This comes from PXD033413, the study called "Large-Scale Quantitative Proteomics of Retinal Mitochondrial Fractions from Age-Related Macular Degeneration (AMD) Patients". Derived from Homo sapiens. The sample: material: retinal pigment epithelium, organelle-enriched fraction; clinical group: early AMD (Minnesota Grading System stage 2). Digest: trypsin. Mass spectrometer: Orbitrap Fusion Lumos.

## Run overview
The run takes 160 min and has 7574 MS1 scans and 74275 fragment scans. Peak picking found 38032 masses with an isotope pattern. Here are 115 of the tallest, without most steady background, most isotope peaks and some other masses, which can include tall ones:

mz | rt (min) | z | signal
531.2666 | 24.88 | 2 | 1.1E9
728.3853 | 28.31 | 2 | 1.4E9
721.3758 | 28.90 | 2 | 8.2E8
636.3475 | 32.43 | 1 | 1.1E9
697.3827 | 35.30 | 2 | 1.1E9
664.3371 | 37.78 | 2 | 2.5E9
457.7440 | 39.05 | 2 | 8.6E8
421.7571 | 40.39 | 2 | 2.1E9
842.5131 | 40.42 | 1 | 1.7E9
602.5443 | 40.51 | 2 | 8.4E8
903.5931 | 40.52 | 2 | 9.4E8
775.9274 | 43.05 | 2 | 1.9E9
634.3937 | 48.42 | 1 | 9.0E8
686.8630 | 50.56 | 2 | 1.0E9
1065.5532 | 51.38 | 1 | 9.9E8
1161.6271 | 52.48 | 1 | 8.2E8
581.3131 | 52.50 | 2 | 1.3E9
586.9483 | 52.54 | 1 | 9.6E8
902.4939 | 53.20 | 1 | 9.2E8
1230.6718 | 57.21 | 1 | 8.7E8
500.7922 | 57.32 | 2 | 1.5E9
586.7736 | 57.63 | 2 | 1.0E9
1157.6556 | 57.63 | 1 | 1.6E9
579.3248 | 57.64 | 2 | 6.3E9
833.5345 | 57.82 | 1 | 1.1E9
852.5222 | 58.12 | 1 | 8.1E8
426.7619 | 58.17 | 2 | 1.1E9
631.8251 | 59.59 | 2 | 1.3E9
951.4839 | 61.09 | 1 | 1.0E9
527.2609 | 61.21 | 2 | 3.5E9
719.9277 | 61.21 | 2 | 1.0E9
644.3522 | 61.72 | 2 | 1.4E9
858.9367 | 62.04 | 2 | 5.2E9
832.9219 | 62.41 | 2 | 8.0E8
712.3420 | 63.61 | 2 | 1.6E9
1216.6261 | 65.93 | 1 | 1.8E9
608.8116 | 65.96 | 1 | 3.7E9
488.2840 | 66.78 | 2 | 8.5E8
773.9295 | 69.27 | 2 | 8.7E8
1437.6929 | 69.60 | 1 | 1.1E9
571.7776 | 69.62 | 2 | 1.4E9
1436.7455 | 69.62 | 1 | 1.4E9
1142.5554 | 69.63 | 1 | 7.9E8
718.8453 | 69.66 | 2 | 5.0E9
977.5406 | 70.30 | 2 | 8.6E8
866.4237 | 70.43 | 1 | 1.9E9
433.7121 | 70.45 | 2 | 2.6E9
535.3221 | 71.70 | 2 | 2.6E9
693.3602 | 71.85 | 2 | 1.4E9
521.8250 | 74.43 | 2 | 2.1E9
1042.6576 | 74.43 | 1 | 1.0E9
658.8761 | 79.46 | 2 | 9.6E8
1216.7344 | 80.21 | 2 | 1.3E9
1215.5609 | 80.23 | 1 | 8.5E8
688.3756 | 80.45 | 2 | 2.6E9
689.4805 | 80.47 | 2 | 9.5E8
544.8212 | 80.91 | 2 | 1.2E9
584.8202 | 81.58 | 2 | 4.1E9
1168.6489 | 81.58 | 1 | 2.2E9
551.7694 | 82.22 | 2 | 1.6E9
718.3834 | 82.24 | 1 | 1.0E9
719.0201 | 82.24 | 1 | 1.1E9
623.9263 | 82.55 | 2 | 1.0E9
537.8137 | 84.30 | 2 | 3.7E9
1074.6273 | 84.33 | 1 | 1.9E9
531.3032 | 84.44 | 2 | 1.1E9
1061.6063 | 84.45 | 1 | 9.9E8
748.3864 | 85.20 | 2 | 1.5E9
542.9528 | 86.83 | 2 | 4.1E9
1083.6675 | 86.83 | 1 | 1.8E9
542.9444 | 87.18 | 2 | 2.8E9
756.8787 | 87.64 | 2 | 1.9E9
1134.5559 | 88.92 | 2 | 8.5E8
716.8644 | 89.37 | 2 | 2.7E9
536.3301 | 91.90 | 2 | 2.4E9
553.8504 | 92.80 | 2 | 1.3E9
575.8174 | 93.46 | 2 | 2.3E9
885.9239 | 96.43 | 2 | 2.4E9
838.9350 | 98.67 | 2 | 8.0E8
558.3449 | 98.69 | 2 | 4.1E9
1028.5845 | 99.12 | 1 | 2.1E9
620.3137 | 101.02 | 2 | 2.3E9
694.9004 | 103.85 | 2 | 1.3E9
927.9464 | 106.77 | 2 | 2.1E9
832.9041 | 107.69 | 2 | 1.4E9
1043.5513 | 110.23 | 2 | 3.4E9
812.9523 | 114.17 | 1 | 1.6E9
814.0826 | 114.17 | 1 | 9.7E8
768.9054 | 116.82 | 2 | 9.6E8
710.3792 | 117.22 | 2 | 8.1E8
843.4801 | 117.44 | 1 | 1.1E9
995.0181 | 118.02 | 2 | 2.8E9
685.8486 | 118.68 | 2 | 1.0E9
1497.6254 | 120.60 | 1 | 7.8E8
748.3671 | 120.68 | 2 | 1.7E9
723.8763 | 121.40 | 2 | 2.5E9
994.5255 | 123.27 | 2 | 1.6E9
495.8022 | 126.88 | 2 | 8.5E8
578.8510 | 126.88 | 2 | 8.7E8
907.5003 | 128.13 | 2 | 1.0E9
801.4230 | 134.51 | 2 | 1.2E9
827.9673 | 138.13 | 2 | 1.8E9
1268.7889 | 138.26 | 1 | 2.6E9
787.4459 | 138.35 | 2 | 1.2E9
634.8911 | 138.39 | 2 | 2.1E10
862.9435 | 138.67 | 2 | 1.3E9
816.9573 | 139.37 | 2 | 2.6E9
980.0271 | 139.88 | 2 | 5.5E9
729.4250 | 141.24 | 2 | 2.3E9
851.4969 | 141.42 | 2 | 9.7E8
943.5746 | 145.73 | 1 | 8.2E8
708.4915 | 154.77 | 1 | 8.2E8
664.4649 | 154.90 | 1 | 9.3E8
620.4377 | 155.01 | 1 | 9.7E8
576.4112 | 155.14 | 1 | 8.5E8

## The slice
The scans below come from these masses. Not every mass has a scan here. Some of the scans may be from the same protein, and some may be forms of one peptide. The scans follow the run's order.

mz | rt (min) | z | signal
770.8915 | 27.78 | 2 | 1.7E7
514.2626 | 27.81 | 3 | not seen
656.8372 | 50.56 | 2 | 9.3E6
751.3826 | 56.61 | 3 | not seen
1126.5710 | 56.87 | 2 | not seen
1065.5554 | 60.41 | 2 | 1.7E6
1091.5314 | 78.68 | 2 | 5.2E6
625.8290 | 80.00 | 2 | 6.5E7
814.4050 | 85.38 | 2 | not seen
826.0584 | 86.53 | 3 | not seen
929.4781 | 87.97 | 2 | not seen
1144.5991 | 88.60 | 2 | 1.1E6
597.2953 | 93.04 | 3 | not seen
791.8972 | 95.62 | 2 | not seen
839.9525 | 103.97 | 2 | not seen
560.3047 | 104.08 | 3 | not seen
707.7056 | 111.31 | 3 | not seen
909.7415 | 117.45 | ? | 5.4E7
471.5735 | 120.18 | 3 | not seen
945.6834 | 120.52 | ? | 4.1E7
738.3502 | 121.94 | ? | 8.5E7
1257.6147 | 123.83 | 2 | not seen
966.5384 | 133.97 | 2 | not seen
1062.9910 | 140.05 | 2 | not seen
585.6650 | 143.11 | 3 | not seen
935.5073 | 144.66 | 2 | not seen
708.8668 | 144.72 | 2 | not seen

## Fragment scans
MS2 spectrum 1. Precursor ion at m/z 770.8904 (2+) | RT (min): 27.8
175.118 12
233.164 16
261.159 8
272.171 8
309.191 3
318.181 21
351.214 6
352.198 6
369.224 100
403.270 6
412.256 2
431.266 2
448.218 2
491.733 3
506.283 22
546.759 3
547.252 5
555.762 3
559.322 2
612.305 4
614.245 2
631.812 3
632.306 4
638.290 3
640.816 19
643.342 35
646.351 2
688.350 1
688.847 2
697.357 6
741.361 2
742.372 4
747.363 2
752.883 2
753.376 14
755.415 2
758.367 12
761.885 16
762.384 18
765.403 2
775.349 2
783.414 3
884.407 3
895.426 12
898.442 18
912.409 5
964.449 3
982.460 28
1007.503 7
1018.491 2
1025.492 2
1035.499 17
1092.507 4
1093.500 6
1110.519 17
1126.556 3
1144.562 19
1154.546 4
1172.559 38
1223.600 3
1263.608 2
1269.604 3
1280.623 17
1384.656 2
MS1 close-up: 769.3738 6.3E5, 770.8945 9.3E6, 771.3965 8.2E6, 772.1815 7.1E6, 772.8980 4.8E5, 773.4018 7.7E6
Peak identities: {"y1": 175.118, "a2": 233.164, "b2": 261.159, "y2": 272.171, "b3": 318.181, "y3-H2O": 351.214, "y3-NH3": 352.198, "y3": 369.224, "a4": 403.270, "int(LGLQ)": 412.256, "b4": 431.266, "y7^2+": 448.218, "y8^2+": 491.733, "y4": 506.283, "y9-H2O^2+": 546.759, "y9-NH3^2+": 547.252, "y9^2+": 555.762, "b5": 559.322, "y10^2+": 612.305, "y11-H2O^2+": 631.812, "y11-NH3^2+": 632.306, "y11^2+": 640.816, "y5": 643.342, "b6": 646.351, "y12-H2O^2+": 688.350, "y12-NH3^2+": 688.847, "y12^2+": 697.357, "a7": 755.415, "y6": 758.367, "prec-H2O^2+": 761.885, "prec-NH3^2+": 762.384, "b7-H2O": 765.403, "b7": 783.414, "y7": 895.426, "b8": 898.442, "y8-H2O": 964.449, "y8": 982.460, "a9": 1007.503, "b9": 1035.499, "y9-H2O": 1092.507, "y9-NH3": 1093.500, "y9": 1110.519, "a10": 1144.562, "b10-H2O": 1154.546, "b10": 1172.559, "y10": 1223.600, "y11-NH3": 1263.608, "b11": 1269.604, "y11": 1280.623}
Interpretation: FLGLQSHDHHPPR
Reliability: 99%
Other contenders: none
Protein: Bestrophin-1 (BEST1, O76090)

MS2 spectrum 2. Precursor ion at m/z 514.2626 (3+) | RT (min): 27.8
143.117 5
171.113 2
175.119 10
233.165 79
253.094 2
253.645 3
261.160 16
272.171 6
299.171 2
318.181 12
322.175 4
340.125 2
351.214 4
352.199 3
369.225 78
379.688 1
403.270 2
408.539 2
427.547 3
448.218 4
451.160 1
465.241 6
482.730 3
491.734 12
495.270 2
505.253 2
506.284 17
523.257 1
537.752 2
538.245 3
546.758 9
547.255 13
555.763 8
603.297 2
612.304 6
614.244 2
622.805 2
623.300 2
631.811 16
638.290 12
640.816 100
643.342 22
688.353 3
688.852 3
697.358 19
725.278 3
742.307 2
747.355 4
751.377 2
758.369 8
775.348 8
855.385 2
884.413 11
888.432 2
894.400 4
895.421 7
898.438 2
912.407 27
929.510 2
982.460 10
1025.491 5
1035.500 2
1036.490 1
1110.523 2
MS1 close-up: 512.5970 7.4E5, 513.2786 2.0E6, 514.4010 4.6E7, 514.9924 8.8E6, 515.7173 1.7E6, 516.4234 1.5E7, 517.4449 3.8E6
Same neutral mass as scan 1, at another charge and at about the same time. Recurring here: that scan's y7^2+, y8, y8^2+, y9, y9^2+, y10^2+, y11^2+ and y12^2+.
Peak identities: {"int(LG-CO)": 143.117, "int(LG)": 171.113, "y1": 175.119, "a2": 233.165, "int(HD)": 253.094, "y4^2+": 253.645, "b2": 261.160, "y2": 272.171, "int(GLQ)": 299.171, "b3": 318.181, "y5^2+": 322.175, "int(SHD)": 340.125, "y3-H2O": 351.214, "y3-NH3": 352.199, "y3": 369.225, "y6^2+": 379.688, "y10^3+": 408.539, "y11^3+": 427.547, "y7^2+": 448.218, "y12^3+": 465.241, "y8-H2O^2+": 482.730, "y8^2+": 491.734, "y4": 506.284, "y9-H2O^2+": 546.758, "y9-NH3^2+": 547.255, "y9^2+": 555.763, "y10-H2O^2+": 603.297, "y10^2+": 612.304, "y11-H2O^2+": 631.811, "y11^2+": 640.816, "y5": 643.342, "y12-H2O^2+": 688.353, "y12-H2O^2+ M+1": 688.852, "y12^2+": 697.358, "y6": 758.369, "y7": 895.421, "b8": 898.438, "y8": 982.460, "b9": 1035.500, "y9": 1110.523}
Interpretation: FLGLQSHDHHPPR
Reliability: 99%
Other contenders: none
Protein: Bestrophin-1 (BEST1, O76090)

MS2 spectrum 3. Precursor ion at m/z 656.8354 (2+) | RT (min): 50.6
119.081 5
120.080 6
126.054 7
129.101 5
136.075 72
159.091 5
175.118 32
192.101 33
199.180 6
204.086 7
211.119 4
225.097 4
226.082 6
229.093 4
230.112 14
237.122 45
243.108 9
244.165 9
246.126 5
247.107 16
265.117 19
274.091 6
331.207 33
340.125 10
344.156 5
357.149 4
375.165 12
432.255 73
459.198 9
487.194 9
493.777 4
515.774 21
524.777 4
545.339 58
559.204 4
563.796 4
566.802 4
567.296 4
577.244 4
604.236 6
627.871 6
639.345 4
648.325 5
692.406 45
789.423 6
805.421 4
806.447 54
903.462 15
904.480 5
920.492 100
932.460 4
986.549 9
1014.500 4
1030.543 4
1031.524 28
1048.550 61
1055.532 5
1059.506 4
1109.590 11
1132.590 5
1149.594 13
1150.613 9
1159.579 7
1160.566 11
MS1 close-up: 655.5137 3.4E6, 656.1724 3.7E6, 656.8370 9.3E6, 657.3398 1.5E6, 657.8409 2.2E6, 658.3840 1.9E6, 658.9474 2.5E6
Peak identities: {"imm. F": 120.080, "imm. Y": 136.075, "y1": 175.118, "int(NN)": 229.093, "int(TQ)": 230.112, "a2": 237.122, "int(QN)": 243.108, "b2-H2O": 247.107, "b2": 265.117, "y3": 331.207, "int(TQN)": 344.156, "int(QNN)": 357.149, "b3-H2O": 375.165, "y4": 432.255, "y9-H2O^2+": 515.774, "y9^2+": 524.777, "y5": 545.339, "b5-NH3": 604.236, "prec-NH3^2+": 648.325, "y6": 692.406, "y7-NH3": 789.423, "y7": 806.447, "y8-NH3": 903.462, "y8": 920.492, "y9-H2O": 1030.543, "y9-NH3": 1031.524, "y9": 1048.550, "y10": 1149.594}
Interpretation: YTQNNFITGVR
Reliability: 99%
Other contenders: none
Protein: Proton-coupled zinc antiporter SLC30A9, mitochondrial (SLC30A9, Q6PML9)

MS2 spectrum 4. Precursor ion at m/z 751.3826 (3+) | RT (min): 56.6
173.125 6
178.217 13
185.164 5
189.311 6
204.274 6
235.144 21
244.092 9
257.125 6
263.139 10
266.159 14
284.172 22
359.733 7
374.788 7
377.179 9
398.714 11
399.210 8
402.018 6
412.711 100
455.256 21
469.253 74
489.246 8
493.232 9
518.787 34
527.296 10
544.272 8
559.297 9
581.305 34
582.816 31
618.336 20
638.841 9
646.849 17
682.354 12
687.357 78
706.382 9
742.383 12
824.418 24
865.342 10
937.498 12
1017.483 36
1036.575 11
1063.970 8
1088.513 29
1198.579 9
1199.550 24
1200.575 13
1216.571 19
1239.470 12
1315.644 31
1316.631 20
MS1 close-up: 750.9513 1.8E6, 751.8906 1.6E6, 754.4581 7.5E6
Peak identities: {"int(QAG)": 257.125, "y2-H2O": 266.159, "y2": 284.172, "b7^2+": 412.711, "b8^2+": 469.253, "b9^2+": 518.787, "b5": 559.297, "y5": 581.305, "b10^2+": 582.816, "b11^2+": 618.336, "b12^2+": 646.849, "y6": 682.354, "b6": 687.357, "b7": 824.418, "b8": 937.498, "y9": 1017.483, "b9": 1036.575, "y10": 1088.513, "y11-NH3": 1199.550, "y11": 1216.571, "y12": 1315.644}
Interpretation: RFPSAQHLVQAGFMTPAEHK
Reliability: 99%
Other contenders: none
Protein: Bestrophin-1 (BEST1, O76090)

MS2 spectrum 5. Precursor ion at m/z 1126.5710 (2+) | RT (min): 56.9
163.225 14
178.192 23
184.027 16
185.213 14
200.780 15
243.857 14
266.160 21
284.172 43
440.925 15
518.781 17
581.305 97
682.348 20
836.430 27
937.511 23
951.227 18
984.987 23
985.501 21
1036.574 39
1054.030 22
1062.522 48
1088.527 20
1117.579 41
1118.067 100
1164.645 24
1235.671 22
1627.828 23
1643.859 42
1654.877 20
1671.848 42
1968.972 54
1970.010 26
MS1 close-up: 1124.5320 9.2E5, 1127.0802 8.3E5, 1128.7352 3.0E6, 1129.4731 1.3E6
The same neutral mass as scan 4, at another charge and at about the same time. Shared peaks include that scan's b8, b9, y2, y5, y6 and y10.
Peak identities: {"y2-H2O": 266.160, "y2": 284.172, "y5": 581.305, "y6": 682.348, "b15^2+": 836.430, "b8": 937.511, "b18^2+": 984.987, "b9": 1036.574, "y10": 1088.527, "prec-H2O^2+": 1117.579, "prec-NH3^2+": 1118.067, "b10": 1164.645, "b11": 1235.671, "a15": 1643.859, "b15": 1671.848, "b18": 1968.972}
Interpretation: RFPSAQHLVQAGFMTPAEHK
Reliability: 90%
Other contenders: none
Protein: Bestrophin-1 (BEST1, O76090)

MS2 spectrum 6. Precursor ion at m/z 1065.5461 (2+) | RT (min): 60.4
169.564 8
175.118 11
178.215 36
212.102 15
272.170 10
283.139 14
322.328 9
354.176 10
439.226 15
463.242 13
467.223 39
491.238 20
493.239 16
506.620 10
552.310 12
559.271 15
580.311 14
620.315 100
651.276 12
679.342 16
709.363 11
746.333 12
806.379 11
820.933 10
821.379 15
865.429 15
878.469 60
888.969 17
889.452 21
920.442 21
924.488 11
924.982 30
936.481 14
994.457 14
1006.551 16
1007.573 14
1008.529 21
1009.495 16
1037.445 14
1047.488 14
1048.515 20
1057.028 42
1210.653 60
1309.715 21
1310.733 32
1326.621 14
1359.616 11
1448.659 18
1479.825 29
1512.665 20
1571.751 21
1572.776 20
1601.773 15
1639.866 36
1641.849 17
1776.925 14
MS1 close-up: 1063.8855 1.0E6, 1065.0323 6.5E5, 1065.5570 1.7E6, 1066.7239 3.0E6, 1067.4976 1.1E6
Peak identities: {"y1": 175.118, "b2": 212.102, "b3": 283.139, "b4": 354.176, "a5": 463.242, "b5": 491.238, "b6": 651.276, "b8": 821.379, "y8": 878.469, "y16^2+": 888.969, "b9": 920.442, "y17^2+": 924.488, "y9": 1006.551, "y19^2+": 1008.529, "prec-NH3^2+": 1057.028, "y11": 1210.653, "y12": 1309.715, "y14": 1479.825, "y15": 1639.866, "y16": 1776.925}
Interpretation: NPAAHC(cam)GLVGFKPSYGLVSR
Reliability: 99%
Other contenders: none
Protein: Glutamyl-tRNA(Gln) amidotransferase subunit A, mitochondrial (QRSL1, Q9H0R6)
Likely co-fragmented peptide: SELHIENLNM(ox)EADPGQYR (2+), giving b4 467.223, b5 580.311, y5 620.315, y7 806.379, b8 936.481, b13 1512.665

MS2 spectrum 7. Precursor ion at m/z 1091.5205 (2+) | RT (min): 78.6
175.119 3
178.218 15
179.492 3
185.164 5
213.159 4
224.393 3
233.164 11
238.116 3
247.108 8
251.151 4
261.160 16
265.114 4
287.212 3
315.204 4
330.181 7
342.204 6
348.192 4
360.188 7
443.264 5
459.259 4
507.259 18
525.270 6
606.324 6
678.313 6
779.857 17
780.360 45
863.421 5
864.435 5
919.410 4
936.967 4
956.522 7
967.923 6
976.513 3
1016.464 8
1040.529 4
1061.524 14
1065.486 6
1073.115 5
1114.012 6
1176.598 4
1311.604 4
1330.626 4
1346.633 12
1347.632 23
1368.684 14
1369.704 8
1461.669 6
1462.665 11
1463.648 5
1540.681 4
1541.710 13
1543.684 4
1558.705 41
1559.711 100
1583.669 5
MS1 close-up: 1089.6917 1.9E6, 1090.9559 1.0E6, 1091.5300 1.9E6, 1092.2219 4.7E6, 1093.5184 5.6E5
Peak identities: {"y1": 175.119, "a2": 233.164, "b2": 261.160, "b4-H2O": 507.259, "b4": 525.270, "b5-H2O": 606.324, "y15^2+": 779.857, "y8": 863.421, "y10": 1061.524, "y13": 1346.633, "y15": 1558.705, "b15-H2O": 1559.711}
Interpretation: FLYTVPN(deam)GNNPTGNSLTSER
Reliability: 85%
Other contenders: none
Protein: Kynurenine/alpha-aminoadipate aminotransferase, mitochondrial (AADAT, Q8N5Z0)

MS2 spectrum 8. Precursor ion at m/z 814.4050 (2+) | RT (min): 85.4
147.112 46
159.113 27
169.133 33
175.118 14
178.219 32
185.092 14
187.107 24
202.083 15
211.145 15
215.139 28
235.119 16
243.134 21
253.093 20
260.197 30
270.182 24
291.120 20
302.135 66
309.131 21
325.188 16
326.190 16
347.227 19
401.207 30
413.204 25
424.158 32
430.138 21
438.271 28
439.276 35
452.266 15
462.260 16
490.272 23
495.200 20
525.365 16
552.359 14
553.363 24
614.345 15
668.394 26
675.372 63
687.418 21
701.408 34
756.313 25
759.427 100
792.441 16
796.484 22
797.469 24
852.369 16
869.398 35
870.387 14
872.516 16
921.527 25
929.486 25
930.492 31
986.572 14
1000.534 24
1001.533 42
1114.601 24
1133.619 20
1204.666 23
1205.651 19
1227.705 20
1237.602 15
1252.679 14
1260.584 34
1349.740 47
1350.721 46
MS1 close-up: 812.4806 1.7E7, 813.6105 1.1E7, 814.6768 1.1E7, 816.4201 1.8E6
Peak identities: {"y1": 147.112, "y2": 260.197, "b3-H2O": 291.120, "b3": 309.131, "int(NIP)": 325.188, "y3": 347.227, "int(PSLD)": 413.204, "b4": 424.158, "y4": 462.260, "b5": 495.200, "b7": 756.313, "y7": 759.427, "b8-NH3": 852.369, "b8": 869.398, "y8": 872.516, "y10": 1133.619, "y11": 1204.666}
Interpretation: GNHDAFNIPSLDSIK
Reliability: 99%
Other contenders: none
Protein: Transmembrane protein 62 (TMEM62, Q0P6H9)

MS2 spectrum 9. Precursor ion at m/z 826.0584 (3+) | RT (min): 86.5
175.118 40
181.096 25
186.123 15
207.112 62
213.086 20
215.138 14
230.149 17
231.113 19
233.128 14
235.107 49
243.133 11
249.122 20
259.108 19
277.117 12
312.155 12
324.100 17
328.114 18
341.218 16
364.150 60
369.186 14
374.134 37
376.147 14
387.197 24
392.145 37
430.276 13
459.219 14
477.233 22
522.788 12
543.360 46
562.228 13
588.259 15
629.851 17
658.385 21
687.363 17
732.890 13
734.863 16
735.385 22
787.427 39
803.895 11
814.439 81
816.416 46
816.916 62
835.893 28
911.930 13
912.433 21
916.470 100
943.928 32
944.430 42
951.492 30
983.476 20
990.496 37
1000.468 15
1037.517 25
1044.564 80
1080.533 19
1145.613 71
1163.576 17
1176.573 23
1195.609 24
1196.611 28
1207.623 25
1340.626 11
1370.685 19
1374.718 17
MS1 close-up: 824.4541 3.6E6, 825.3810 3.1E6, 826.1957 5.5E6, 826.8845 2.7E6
Peak identities: {"y1": 175.118, "a2": 207.112, "b2": 235.107, "b3": 364.150, "b4-H2O": 459.219, "b4": 477.233, "y13^2+": 734.863, "y15-CH4SO^2+": 803.895, "y7": 814.439, "y15^2+": 835.893, "y17-CH4SO^2+": 911.930, "y17-CH4SO^2+ M+1": 912.433, "y17^2+": 943.928, "y17^2+ M+1": 944.430, "y8": 951.492, "y18^2+": 1000.468, "y9": 1080.533, "y10-CH4SO": 1163.576}
Interpretation: SFELLSESDGALM(ox)EHPEVSQVR
Reliability: 90%
Other contenders: none
Protein: Bestrophin-1 (BEST1, O76090)
Likely co-fragmented peptide: EFDLTKEEDLAALR (2+), giving b2 277.117, b3 392.145, y4 430.276, y5 543.360, y6 658.385, y7 787.427, y8 916.470, y9 1044.564, y10 1145.613

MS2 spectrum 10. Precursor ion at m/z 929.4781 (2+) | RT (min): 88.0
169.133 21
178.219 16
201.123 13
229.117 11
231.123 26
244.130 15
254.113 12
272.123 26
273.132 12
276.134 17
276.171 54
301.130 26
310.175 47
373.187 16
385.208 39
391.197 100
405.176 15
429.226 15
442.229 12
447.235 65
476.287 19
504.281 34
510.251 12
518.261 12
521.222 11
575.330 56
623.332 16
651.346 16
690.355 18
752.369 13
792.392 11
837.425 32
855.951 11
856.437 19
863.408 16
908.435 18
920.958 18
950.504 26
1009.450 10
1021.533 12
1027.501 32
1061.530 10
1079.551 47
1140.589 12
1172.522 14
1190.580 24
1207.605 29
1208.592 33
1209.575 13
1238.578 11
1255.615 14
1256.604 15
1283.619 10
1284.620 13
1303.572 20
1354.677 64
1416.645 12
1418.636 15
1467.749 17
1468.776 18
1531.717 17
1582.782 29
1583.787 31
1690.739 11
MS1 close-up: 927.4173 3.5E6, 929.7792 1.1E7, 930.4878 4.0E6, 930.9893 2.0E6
Peak identities: {"int(DI-CO)": 201.123, "int(DI)": 229.117, "int(KD)": 244.130, "int(HY-CO)": 273.132, "int(FQ)": 276.134, "b2": 276.171, "int(HY)": 301.130, "y2": 310.175, "b3-H2O": 373.187, "b3": 391.197, "int(FQE)": 405.176, "y3-H2O": 429.226, "y3": 447.235, "a4": 476.287, "b4": 504.281, "int(IFQE)": 518.261, "y4": 575.330, "b5": 651.346, "y5": 690.355, "y6": 837.425, "y13^2+": 855.951, "b13^2+": 856.437, "prec-NH3^2+": 920.958, "y7": 950.504, "b8": 1021.533, "y8-H2O": 1061.530, "y8": 1079.551, "y9-NH3": 1190.580, "y9": 1207.605, "b10": 1283.619, "b10 M+1": 1284.620, "y10": 1354.677, "y11": 1467.749, "y12": 1582.782, "y12 M+1": 1583.787}
Interpretation: FKDIFQEIFDKHYK
Reliability: 99%
Other contenders: none
Protein: Isocitrate dehydrogenase [NADP], mitochondrial (IDH2, P48735)

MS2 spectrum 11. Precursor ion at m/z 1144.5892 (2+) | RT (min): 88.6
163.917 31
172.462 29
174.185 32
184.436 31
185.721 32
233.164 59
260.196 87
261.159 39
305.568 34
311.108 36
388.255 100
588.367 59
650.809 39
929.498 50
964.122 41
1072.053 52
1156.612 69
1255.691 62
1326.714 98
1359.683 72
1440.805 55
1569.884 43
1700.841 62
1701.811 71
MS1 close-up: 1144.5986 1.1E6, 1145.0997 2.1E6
Peak identities: {"a2": 233.164, "y2": 260.196, "b2": 261.159, "y4": 388.255, "y6": 588.367, "y9": 929.498, "y11": 1156.612, "y12": 1255.691, "y13": 1326.714, "b12": 1359.683, "b15": 1700.841}
Interpretation: FLNDTEELAVARPEDTVGALK
Reliability: 90%
Other contenders: none
Protein: Transmembrane and ubiquitin-like domain-containing protein 2 (TMUB2, Q71RG4)

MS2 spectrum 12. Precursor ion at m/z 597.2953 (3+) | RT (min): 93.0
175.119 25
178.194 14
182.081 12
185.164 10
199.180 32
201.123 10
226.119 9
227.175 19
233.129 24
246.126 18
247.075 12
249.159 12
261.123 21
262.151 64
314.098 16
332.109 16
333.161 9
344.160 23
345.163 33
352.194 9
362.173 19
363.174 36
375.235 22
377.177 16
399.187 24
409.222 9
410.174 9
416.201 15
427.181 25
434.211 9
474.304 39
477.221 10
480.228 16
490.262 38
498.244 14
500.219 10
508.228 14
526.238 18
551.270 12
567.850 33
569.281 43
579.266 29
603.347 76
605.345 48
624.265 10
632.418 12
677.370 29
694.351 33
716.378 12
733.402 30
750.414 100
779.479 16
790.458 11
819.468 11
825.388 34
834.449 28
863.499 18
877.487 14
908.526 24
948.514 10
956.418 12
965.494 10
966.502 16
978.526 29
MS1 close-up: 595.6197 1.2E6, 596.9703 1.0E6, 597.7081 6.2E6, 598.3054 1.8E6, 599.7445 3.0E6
Peak identities: {"y1": 175.119, "y2": 262.151, "b3": 352.194, "y3": 375.235, "b4": 409.222, "y4": 474.304, "y5": 605.345, "b7": 694.351, "y6-NH3": 716.378, "y6": 733.402, "b8": 825.388, "y7": 834.449, "y8": 965.494}
Interpretation: TIHGVGEMMTQMVLSR
Reliability: 99%
Other contenders: none
Protein: Inositol 1,4,5-trisphosphate-gated calcium channel ITPR2 (ITPR2, Q14571)
Likely co-fragmented peptide: ESDLFLLDSR (2+), giving b3 332.109, y3 377.177, y4 490.262, y5 603.347, y6 750.414, y7 863.499, y8 978.526

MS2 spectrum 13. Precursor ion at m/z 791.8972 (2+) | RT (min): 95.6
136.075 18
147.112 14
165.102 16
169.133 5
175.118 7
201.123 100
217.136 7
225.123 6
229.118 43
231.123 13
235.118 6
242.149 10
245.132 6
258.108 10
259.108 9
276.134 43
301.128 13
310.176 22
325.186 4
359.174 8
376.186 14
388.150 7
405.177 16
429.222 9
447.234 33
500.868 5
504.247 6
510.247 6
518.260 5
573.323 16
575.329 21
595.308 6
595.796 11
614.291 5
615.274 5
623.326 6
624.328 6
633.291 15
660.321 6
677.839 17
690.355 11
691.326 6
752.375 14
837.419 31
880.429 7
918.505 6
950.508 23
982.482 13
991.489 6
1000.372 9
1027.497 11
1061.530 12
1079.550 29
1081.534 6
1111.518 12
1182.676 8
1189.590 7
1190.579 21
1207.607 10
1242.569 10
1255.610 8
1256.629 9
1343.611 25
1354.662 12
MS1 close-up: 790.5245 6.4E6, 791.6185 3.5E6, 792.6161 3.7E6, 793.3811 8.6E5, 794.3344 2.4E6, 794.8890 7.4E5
Compared with scan 10, the neutral mass is about 275.16 Da lighter. Recurring here: scan 10's y2, y3, y4, y5, y6, y7, y8 and y9. Shifted by that mass: scan 10's b4 to 229.118 (b2 here), b5 to 376.186 (b3 here).
Peak identities: {"imm. Y": 136.075, "y1": 147.112, "a2": 201.123, "b2": 229.118, "int(QE)": 258.108, "int(FQ)": 276.134, "int(HY)": 301.128, "y2": 310.176, "b3": 376.186, "int(FQE)": 405.177, "y3-H2O": 429.222, "y3": 447.234, "b4": 504.247, "int(IFQE)": 518.260, "y4": 575.329, "y9-H2O^2+": 595.308, "y9-NH3^2+": 595.796, "b5-H2O": 615.274, "b5": 633.291, "y10^2+": 677.839, "y5": 690.355, "y6": 837.419, "y7": 950.508, "y8-H2O": 1061.530, "y8": 1079.550, "y9-H2O": 1189.590, "y9-NH3": 1190.579, "y9": 1207.607, "b10-H2O": 1255.610}
Interpretation: DIFQEIFDKHYK
Reliability: 99%
Other contenders: none
Protein: Isocitrate dehydrogenase [NADP], mitochondrial (IDH2, P48735)

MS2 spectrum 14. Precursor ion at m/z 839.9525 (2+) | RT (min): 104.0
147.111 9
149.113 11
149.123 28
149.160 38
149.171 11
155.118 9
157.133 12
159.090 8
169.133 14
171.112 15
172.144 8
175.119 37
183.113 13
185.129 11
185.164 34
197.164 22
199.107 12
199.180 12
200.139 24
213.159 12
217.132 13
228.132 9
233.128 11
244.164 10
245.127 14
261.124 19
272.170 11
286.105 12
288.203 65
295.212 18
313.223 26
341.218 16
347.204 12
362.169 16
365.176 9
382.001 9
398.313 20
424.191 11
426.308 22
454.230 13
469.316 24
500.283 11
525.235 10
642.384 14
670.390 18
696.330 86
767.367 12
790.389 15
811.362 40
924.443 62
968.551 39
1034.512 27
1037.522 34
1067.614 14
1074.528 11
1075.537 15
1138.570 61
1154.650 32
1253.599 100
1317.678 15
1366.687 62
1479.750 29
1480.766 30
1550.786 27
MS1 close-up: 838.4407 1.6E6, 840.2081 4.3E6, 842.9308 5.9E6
Peak identities: {"int(AL-CO)": 157.133, "a2": 172.144, "y1": 175.119, "b2-NH3": 183.113, "int(AL)": 185.129, "b2": 200.139, "b3-H2O": 295.212, "b3": 313.223, "y3": 347.204, "a4": 398.313, "b4": 426.308, "b6": 642.384, "y6": 696.330, "y7": 811.362, "y8": 924.443, "y9": 1037.522, "y10": 1138.570, "y11": 1253.599, "y12": 1366.687, "y13": 1479.750, "y13 M+1": 1480.766, "y14": 1550.786}
Interpretation: KALIDTLLDGYETAR
Reliability: 99%
Other contenders: none
Protein: Protein C1orf43 (C1orf43, Q9BWL3)

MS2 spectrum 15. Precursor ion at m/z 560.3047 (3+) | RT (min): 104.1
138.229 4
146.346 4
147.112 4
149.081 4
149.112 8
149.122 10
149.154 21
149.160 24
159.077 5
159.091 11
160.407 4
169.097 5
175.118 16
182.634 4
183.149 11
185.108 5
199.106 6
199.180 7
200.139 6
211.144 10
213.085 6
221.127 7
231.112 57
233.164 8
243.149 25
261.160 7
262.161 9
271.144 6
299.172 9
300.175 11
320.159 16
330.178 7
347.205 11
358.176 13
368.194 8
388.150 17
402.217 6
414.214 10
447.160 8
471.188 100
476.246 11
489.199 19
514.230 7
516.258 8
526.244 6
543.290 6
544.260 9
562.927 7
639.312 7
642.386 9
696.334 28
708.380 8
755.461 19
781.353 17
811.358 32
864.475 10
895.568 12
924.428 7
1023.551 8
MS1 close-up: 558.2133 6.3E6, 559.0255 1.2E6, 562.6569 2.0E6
Same neutral mass as scan 14, at another charge and at about the same time. The peaks in common include that scan's b2, b6, y1, y3, y6, y7 and y8.
Peak identities: {"y1": 175.118, "b2": 200.139, "b5-H2O^2+": 262.161, "y5^2+": 320.159, "y3-NH3": 330.178, "y3": 347.205, "y4": 476.246, "y5": 639.312, "b6": 642.386, "y6": 696.334, "b13-H2O^2+": 708.380, "b7": 755.461, "y7": 811.358, "y8": 924.428}
Interpretation: KALIDTLLDGYETAR
Reliability: 99%
Other contenders: none
Protein: Protein C1orf43 (C1orf43, Q9BWL3)

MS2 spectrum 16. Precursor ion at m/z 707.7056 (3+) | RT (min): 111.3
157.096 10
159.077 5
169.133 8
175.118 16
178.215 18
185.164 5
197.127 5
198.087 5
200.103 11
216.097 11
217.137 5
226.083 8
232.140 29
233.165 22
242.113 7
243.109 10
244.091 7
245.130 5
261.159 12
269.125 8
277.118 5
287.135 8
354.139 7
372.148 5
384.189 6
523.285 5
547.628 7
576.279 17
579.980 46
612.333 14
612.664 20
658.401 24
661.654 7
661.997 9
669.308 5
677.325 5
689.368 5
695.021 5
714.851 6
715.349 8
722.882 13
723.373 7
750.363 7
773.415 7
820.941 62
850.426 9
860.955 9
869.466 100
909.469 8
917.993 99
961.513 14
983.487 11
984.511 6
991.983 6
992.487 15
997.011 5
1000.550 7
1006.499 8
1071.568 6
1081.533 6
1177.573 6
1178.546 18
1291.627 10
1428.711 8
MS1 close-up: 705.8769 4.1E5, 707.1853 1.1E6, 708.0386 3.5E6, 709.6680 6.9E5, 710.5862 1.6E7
Peak identities: {"int(AS)": 159.077, "int(PV-CO)": 169.133, "y1": 175.118, "int(PV)": 197.127, "int(GAS-H2O)": 198.087, "b3": 200.103, "int(GAS)": 216.097, "b4-H2O": 269.125, "b4": 287.135, "b5": 384.189, "y5": 658.401, "y12^2+": 722.882, "y14^2+": 820.941, "y15-NH3^2+": 860.955, "y15^2+": 869.466, "y16-NH3^2+": 909.469, "y16^2+": 917.993, "y17^2+": 961.513, "y18^2+": 997.011}
Interpretation: AGASPPPVSELDRADAWLLR
Reliability: 90%
Other contenders: none
Protein: Transmembrane protein 160 (TMEM160, Q9NX00)

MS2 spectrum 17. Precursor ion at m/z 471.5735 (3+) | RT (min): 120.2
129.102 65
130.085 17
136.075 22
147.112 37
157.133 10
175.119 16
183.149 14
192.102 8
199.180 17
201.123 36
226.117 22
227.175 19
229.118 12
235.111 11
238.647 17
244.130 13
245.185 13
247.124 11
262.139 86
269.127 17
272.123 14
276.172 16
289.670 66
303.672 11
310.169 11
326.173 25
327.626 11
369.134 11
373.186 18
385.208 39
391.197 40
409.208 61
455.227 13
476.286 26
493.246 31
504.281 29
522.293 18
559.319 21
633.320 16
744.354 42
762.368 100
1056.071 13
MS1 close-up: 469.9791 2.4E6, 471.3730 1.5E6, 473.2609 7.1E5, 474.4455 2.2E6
Relative to scan 10, this peptide measures about 445.24 Da lighter. The peaks in common include scan 10's b2, b3 and b4. Moved by the same mass, divided by the ion's charge: scan 10's y13^2+ to 633.320 (y10^2+ here).
Peak identities: {"y1-H2O": 129.102, "y1-NH3": 130.085, "y1": 147.112, "int(DI-CO)": 201.123, "int(DI)": 229.118, "y2-H2O": 244.130, "y2": 262.139, "b2": 276.172, "b5^2+": 326.173, "b3-H2O": 373.186, "b3": 391.197, "y3": 409.208, "y7^2+": 455.227, "a4": 476.286, "b4": 504.281, "y4": 522.293, "y10^2+": 633.320, "y6-H2O": 744.354, "b6": 762.368}
Interpretation: FKDIFQ(-nh3)EIFDK
Reliability: 75%
Other contenders: none
Protein: Isocitrate dehydrogenase [NADP], mitochondrial (IDH2, P48735), if the peptide is right

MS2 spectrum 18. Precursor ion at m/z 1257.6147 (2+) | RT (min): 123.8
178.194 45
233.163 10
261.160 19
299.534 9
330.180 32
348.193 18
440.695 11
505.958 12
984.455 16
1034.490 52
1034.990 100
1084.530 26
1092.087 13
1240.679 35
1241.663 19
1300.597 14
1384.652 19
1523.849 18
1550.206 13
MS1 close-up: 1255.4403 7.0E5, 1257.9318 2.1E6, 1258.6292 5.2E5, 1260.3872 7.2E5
Peak identities: {"a2": 233.163, "b2": 261.160, "b3-H2O": 330.180, "b3": 348.193, "y18^2+": 1034.490, "y18^2+ M+1": 1034.990, "y9": 1084.530, "y11": 1300.597}
Interpretation: IFSVPPTEETLSEPNFYDTISK
Reliability: 60%
Other contenders: none
Protein: Small integral membrane protein 19 (SMIM19, Q96E16), if the peptide is right

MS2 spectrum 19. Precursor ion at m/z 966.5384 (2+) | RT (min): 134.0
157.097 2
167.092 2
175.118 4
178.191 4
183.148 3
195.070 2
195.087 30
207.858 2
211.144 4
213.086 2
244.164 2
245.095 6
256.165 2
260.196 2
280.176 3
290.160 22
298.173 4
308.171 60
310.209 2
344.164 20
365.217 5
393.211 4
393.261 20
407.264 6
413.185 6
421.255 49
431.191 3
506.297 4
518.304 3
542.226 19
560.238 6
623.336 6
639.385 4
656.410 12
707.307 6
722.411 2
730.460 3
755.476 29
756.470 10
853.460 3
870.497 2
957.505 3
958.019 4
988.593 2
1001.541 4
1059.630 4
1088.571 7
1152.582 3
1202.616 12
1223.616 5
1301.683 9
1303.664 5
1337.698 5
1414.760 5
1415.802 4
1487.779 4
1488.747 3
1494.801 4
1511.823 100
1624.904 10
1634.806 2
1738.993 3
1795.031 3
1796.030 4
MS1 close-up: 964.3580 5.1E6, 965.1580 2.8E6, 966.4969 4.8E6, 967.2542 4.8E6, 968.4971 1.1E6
Peak identities: {"a2": 167.092, "y1": 175.118, "int(IP-CO)": 183.148, "b2": 195.087, "int(IP)": 211.144, "a3": 280.176, "b3-H2O": 290.160, "b3": 308.171, "int(PLV)": 310.209, "a4": 393.261, "b4": 421.255, "b5": 518.304, "y6-NH3": 639.385, "y6": 656.410, "b7": 730.460, "y7": 755.476, "y8": 870.497, "prec-NH3^2+": 958.019, "y9": 1001.541, "y10": 1088.571, "y11": 1202.616, "y12": 1301.683, "y13": 1414.760, "y14-NH3": 1494.801, "y14": 1511.823, "y15": 1624.904}
Interpretation: HGLIPLVNSMDVPGILTR
Reliability: 99%
Other contenders: none
Protein: Glutamyl-tRNA(Gln) amidotransferase subunit A, mitochondrial (QRSL1, Q9H0R6)

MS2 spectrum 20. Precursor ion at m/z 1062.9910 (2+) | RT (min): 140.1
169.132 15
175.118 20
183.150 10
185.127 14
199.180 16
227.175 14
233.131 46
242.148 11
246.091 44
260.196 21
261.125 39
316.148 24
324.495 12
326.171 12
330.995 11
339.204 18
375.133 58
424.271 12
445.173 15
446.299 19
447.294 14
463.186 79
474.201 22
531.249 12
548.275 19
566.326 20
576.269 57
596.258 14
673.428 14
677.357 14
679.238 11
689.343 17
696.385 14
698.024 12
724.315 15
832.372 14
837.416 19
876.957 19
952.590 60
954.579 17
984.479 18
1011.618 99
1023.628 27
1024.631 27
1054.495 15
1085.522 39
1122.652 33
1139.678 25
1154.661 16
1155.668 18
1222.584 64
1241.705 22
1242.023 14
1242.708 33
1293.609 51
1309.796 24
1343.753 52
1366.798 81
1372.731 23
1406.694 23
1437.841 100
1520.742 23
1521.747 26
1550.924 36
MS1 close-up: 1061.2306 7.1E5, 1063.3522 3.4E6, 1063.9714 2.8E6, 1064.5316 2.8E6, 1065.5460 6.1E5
Peak identities: {"y1": 175.118, "b2": 246.091, "b3": 375.133, "b4": 474.201, "y4": 596.258, "y5": 724.315, "b7": 832.372, "y6": 837.416, "y7": 984.479, "prec-NH3^2+": 1054.495, "y8": 1085.522, "y9": 1222.584, "y10": 1293.609, "y11": 1406.694, "y12": 1520.742, "y12 M+1": 1521.747}
Interpretation: MNEVMNLAHTFLQNFC(cam)R
Reliability: 99%
Other contenders: none
Protein: Inositol 1,4,5-trisphosphate-gated calcium channel ITPR2 (ITPR2, Q14571)

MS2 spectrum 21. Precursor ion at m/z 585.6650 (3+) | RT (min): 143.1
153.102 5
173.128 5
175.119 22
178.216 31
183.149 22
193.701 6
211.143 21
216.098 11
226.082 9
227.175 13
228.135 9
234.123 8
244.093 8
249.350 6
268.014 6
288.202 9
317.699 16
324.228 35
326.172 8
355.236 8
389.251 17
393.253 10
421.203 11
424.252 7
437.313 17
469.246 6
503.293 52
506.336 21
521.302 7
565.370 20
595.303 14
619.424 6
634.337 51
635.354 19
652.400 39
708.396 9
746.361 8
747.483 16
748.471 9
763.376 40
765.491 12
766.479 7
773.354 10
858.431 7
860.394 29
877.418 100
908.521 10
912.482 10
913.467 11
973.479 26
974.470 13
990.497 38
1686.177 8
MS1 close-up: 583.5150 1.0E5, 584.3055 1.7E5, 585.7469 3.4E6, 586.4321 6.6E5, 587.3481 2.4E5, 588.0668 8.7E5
Peak identities: {"y1": 175.119, "a2": 183.149, "b2": 211.143, "int(QS)": 216.098, "int(NE-H2O)": 226.082, "int(IL)": 227.175, "int(LN)": 228.135, "int(NE)": 244.093, "y2": 288.202, "b3": 324.228, "int(LLQ)": 355.236, "y3": 389.251, "b4": 437.313, "y4": 503.293, "b5": 565.370, "y5": 634.337, "b6": 652.400, "y6-NH3": 746.361, "b7-H2O": 747.483, "b7-NH3": 748.471, "y6": 763.376, "b7": 765.491, "y7-NH3": 860.394, "y7": 877.418, "y8-NH3": 973.479, "y8": 990.497}
Interpretation: PILLQSLLNEMNTLR
Reliability: 99%
Other contenders: none
Protein: Bestrophin-1 (BEST1, O76090)

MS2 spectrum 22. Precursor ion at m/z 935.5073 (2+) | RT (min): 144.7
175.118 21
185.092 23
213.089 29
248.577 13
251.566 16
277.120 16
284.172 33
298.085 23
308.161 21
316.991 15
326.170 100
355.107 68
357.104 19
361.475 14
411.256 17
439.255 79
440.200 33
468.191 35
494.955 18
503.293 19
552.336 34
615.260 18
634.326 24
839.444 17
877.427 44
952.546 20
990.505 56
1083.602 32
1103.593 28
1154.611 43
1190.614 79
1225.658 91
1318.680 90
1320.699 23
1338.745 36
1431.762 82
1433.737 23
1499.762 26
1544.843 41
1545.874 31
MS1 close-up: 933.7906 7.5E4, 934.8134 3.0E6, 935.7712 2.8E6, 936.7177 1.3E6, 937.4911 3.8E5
Relative to scan 21, this peptide measures about 115.03 Da heavier. The peaks in common include that scan's y1, y4, y5, y7 and y8. Shifted by that mass: that scan's b2 to 326.170 (b3 here), b3 to 439.255 (b4 here), b4 to 552.336 (b5 here).
Peak identities: {"y1": 175.118, "a2": 185.092, "b2": 213.089, "b3-H2O": 308.161, "b3": 326.170, "b4": 439.255, "y4": 503.293, "b5": 552.336, "y5": 634.326, "y7": 877.427, "y8": 990.505, "y9": 1103.593, "y10": 1190.614, "y11": 1318.680, "y12": 1431.762, "y13": 1544.843}
Interpretation: DPILLQSLLNEMNTLR
Reliability: 99%
Other contenders: none
Protein: Bestrophin-1 (BEST1, O76090)

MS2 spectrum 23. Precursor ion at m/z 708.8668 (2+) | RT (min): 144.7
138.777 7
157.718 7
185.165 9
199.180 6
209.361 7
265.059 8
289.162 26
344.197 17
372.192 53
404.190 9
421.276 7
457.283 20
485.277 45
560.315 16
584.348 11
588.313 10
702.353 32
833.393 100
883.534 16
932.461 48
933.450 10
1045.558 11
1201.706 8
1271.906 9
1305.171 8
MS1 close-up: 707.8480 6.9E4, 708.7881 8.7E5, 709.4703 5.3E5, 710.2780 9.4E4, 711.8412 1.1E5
Peak identities: {"y2": 289.162, "a3": 344.197, "b3": 372.192, "y3": 404.190, "a4": 457.283, "b4": 485.277, "b5": 584.348, "y5": 588.313, "y6": 702.353, "y7": 833.393, "y8": 932.461, "y9": 1045.558}
Interpretation: (pyro)-QFILVMNALDNR
Reliability: 99%
Other contenders: none
Protein: SUMO-activating enzyme subunit 2 (UBA2, Q9UBT2)

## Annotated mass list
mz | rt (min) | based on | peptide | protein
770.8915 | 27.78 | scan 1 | FLGLQSHDHHPPR | BEST1
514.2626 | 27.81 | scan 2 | FLGLQSHDHHPPR | BEST1
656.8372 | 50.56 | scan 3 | YTQNNFITGVR | SLC30A9
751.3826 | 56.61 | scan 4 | RFPSAQHLVQAGFMTPAEHK | BEST1
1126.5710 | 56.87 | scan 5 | RFPSAQHLVQAGFMTPAEHK | BEST1
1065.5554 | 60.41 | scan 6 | NPAAHC(cam)GLVGFKPSYGLVSR | QRSL1
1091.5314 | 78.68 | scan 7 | FLYTVPN(deam)GNNPTGNSLTSER | AADAT
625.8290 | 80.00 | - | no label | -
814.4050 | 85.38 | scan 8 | GNHDAFNIPSLDSIK | TMEM62
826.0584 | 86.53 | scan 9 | SFELLSESDGALM(ox)EHPEVSQVR | BEST1
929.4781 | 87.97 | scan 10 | FKDIFQEIFDKHYK | IDH2
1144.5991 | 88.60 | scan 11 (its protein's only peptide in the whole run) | FLNDTEELAVARPEDTVGALK | TMUB2 (rests on one peptide)
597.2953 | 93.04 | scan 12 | TIHGVGEMMTQMVLSR | ITPR2
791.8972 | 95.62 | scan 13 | DIFQEIFDKHYK | IDH2
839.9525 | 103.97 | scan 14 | KALIDTLLDGYETAR | C1orf43
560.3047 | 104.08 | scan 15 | KALIDTLLDGYETAR | C1orf43
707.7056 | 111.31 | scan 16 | AGASPPPVSELDRADAWLLR | TMEM160
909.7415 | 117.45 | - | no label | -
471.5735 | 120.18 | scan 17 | FKDIFQ(-nh3)EIFDK (uncertain) | IDH2, if the peptide is right
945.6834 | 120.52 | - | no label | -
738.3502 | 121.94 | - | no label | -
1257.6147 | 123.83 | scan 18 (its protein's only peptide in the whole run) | IFSVPPTEETLSEPNFYDTISK (uncertain) | SMIM19, if the peptide is right (rests on one peptide)
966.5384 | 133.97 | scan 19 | HGLIPLVNSMDVPGILTR | QRSL1
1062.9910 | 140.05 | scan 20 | MNEVMNLAHTFLQNFC(cam)R | ITPR2
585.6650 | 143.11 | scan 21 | PILLQSLLNEMNTLR | BEST1
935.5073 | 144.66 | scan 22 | DPILLQSLLNEMNTLR | BEST1
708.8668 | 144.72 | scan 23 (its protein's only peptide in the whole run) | (pyro)-QFILVMNALDNR | UBA2 (rests on one peptide)

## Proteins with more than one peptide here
- Scans 1, 2, 4, 5, 9, 21 and 22: 5 peptides of Bestrophin-1 (BEST1, O76090). These scans cover residues 150-169, 203-218, 393-405 and 512-533 of its 585 residues.
- Scans 6 and 19: 2 peptides of Glutamyl-tRNA(Gln) amidotransferase subunit A, mitochondrial (QRSL1, Q9H0R6). These scans cover residues 198-235 of its 528 residues.
- Scans 10 and 13: 2 peptides of Isocitrate dehydrogenase [NADP], mitochondrial (IDH2, P48735). These scans cover residues 262-275 of its 452 residues. Scan 17 may belong here too.
- Scans 12 and 20: 2 peptides of Inositol 1,4,5-trisphosphate-gated calcium channel ITPR2 (ITPR2, Q14571). These scans cover residues 920-935 and 1231-1247 of its 2701 residues.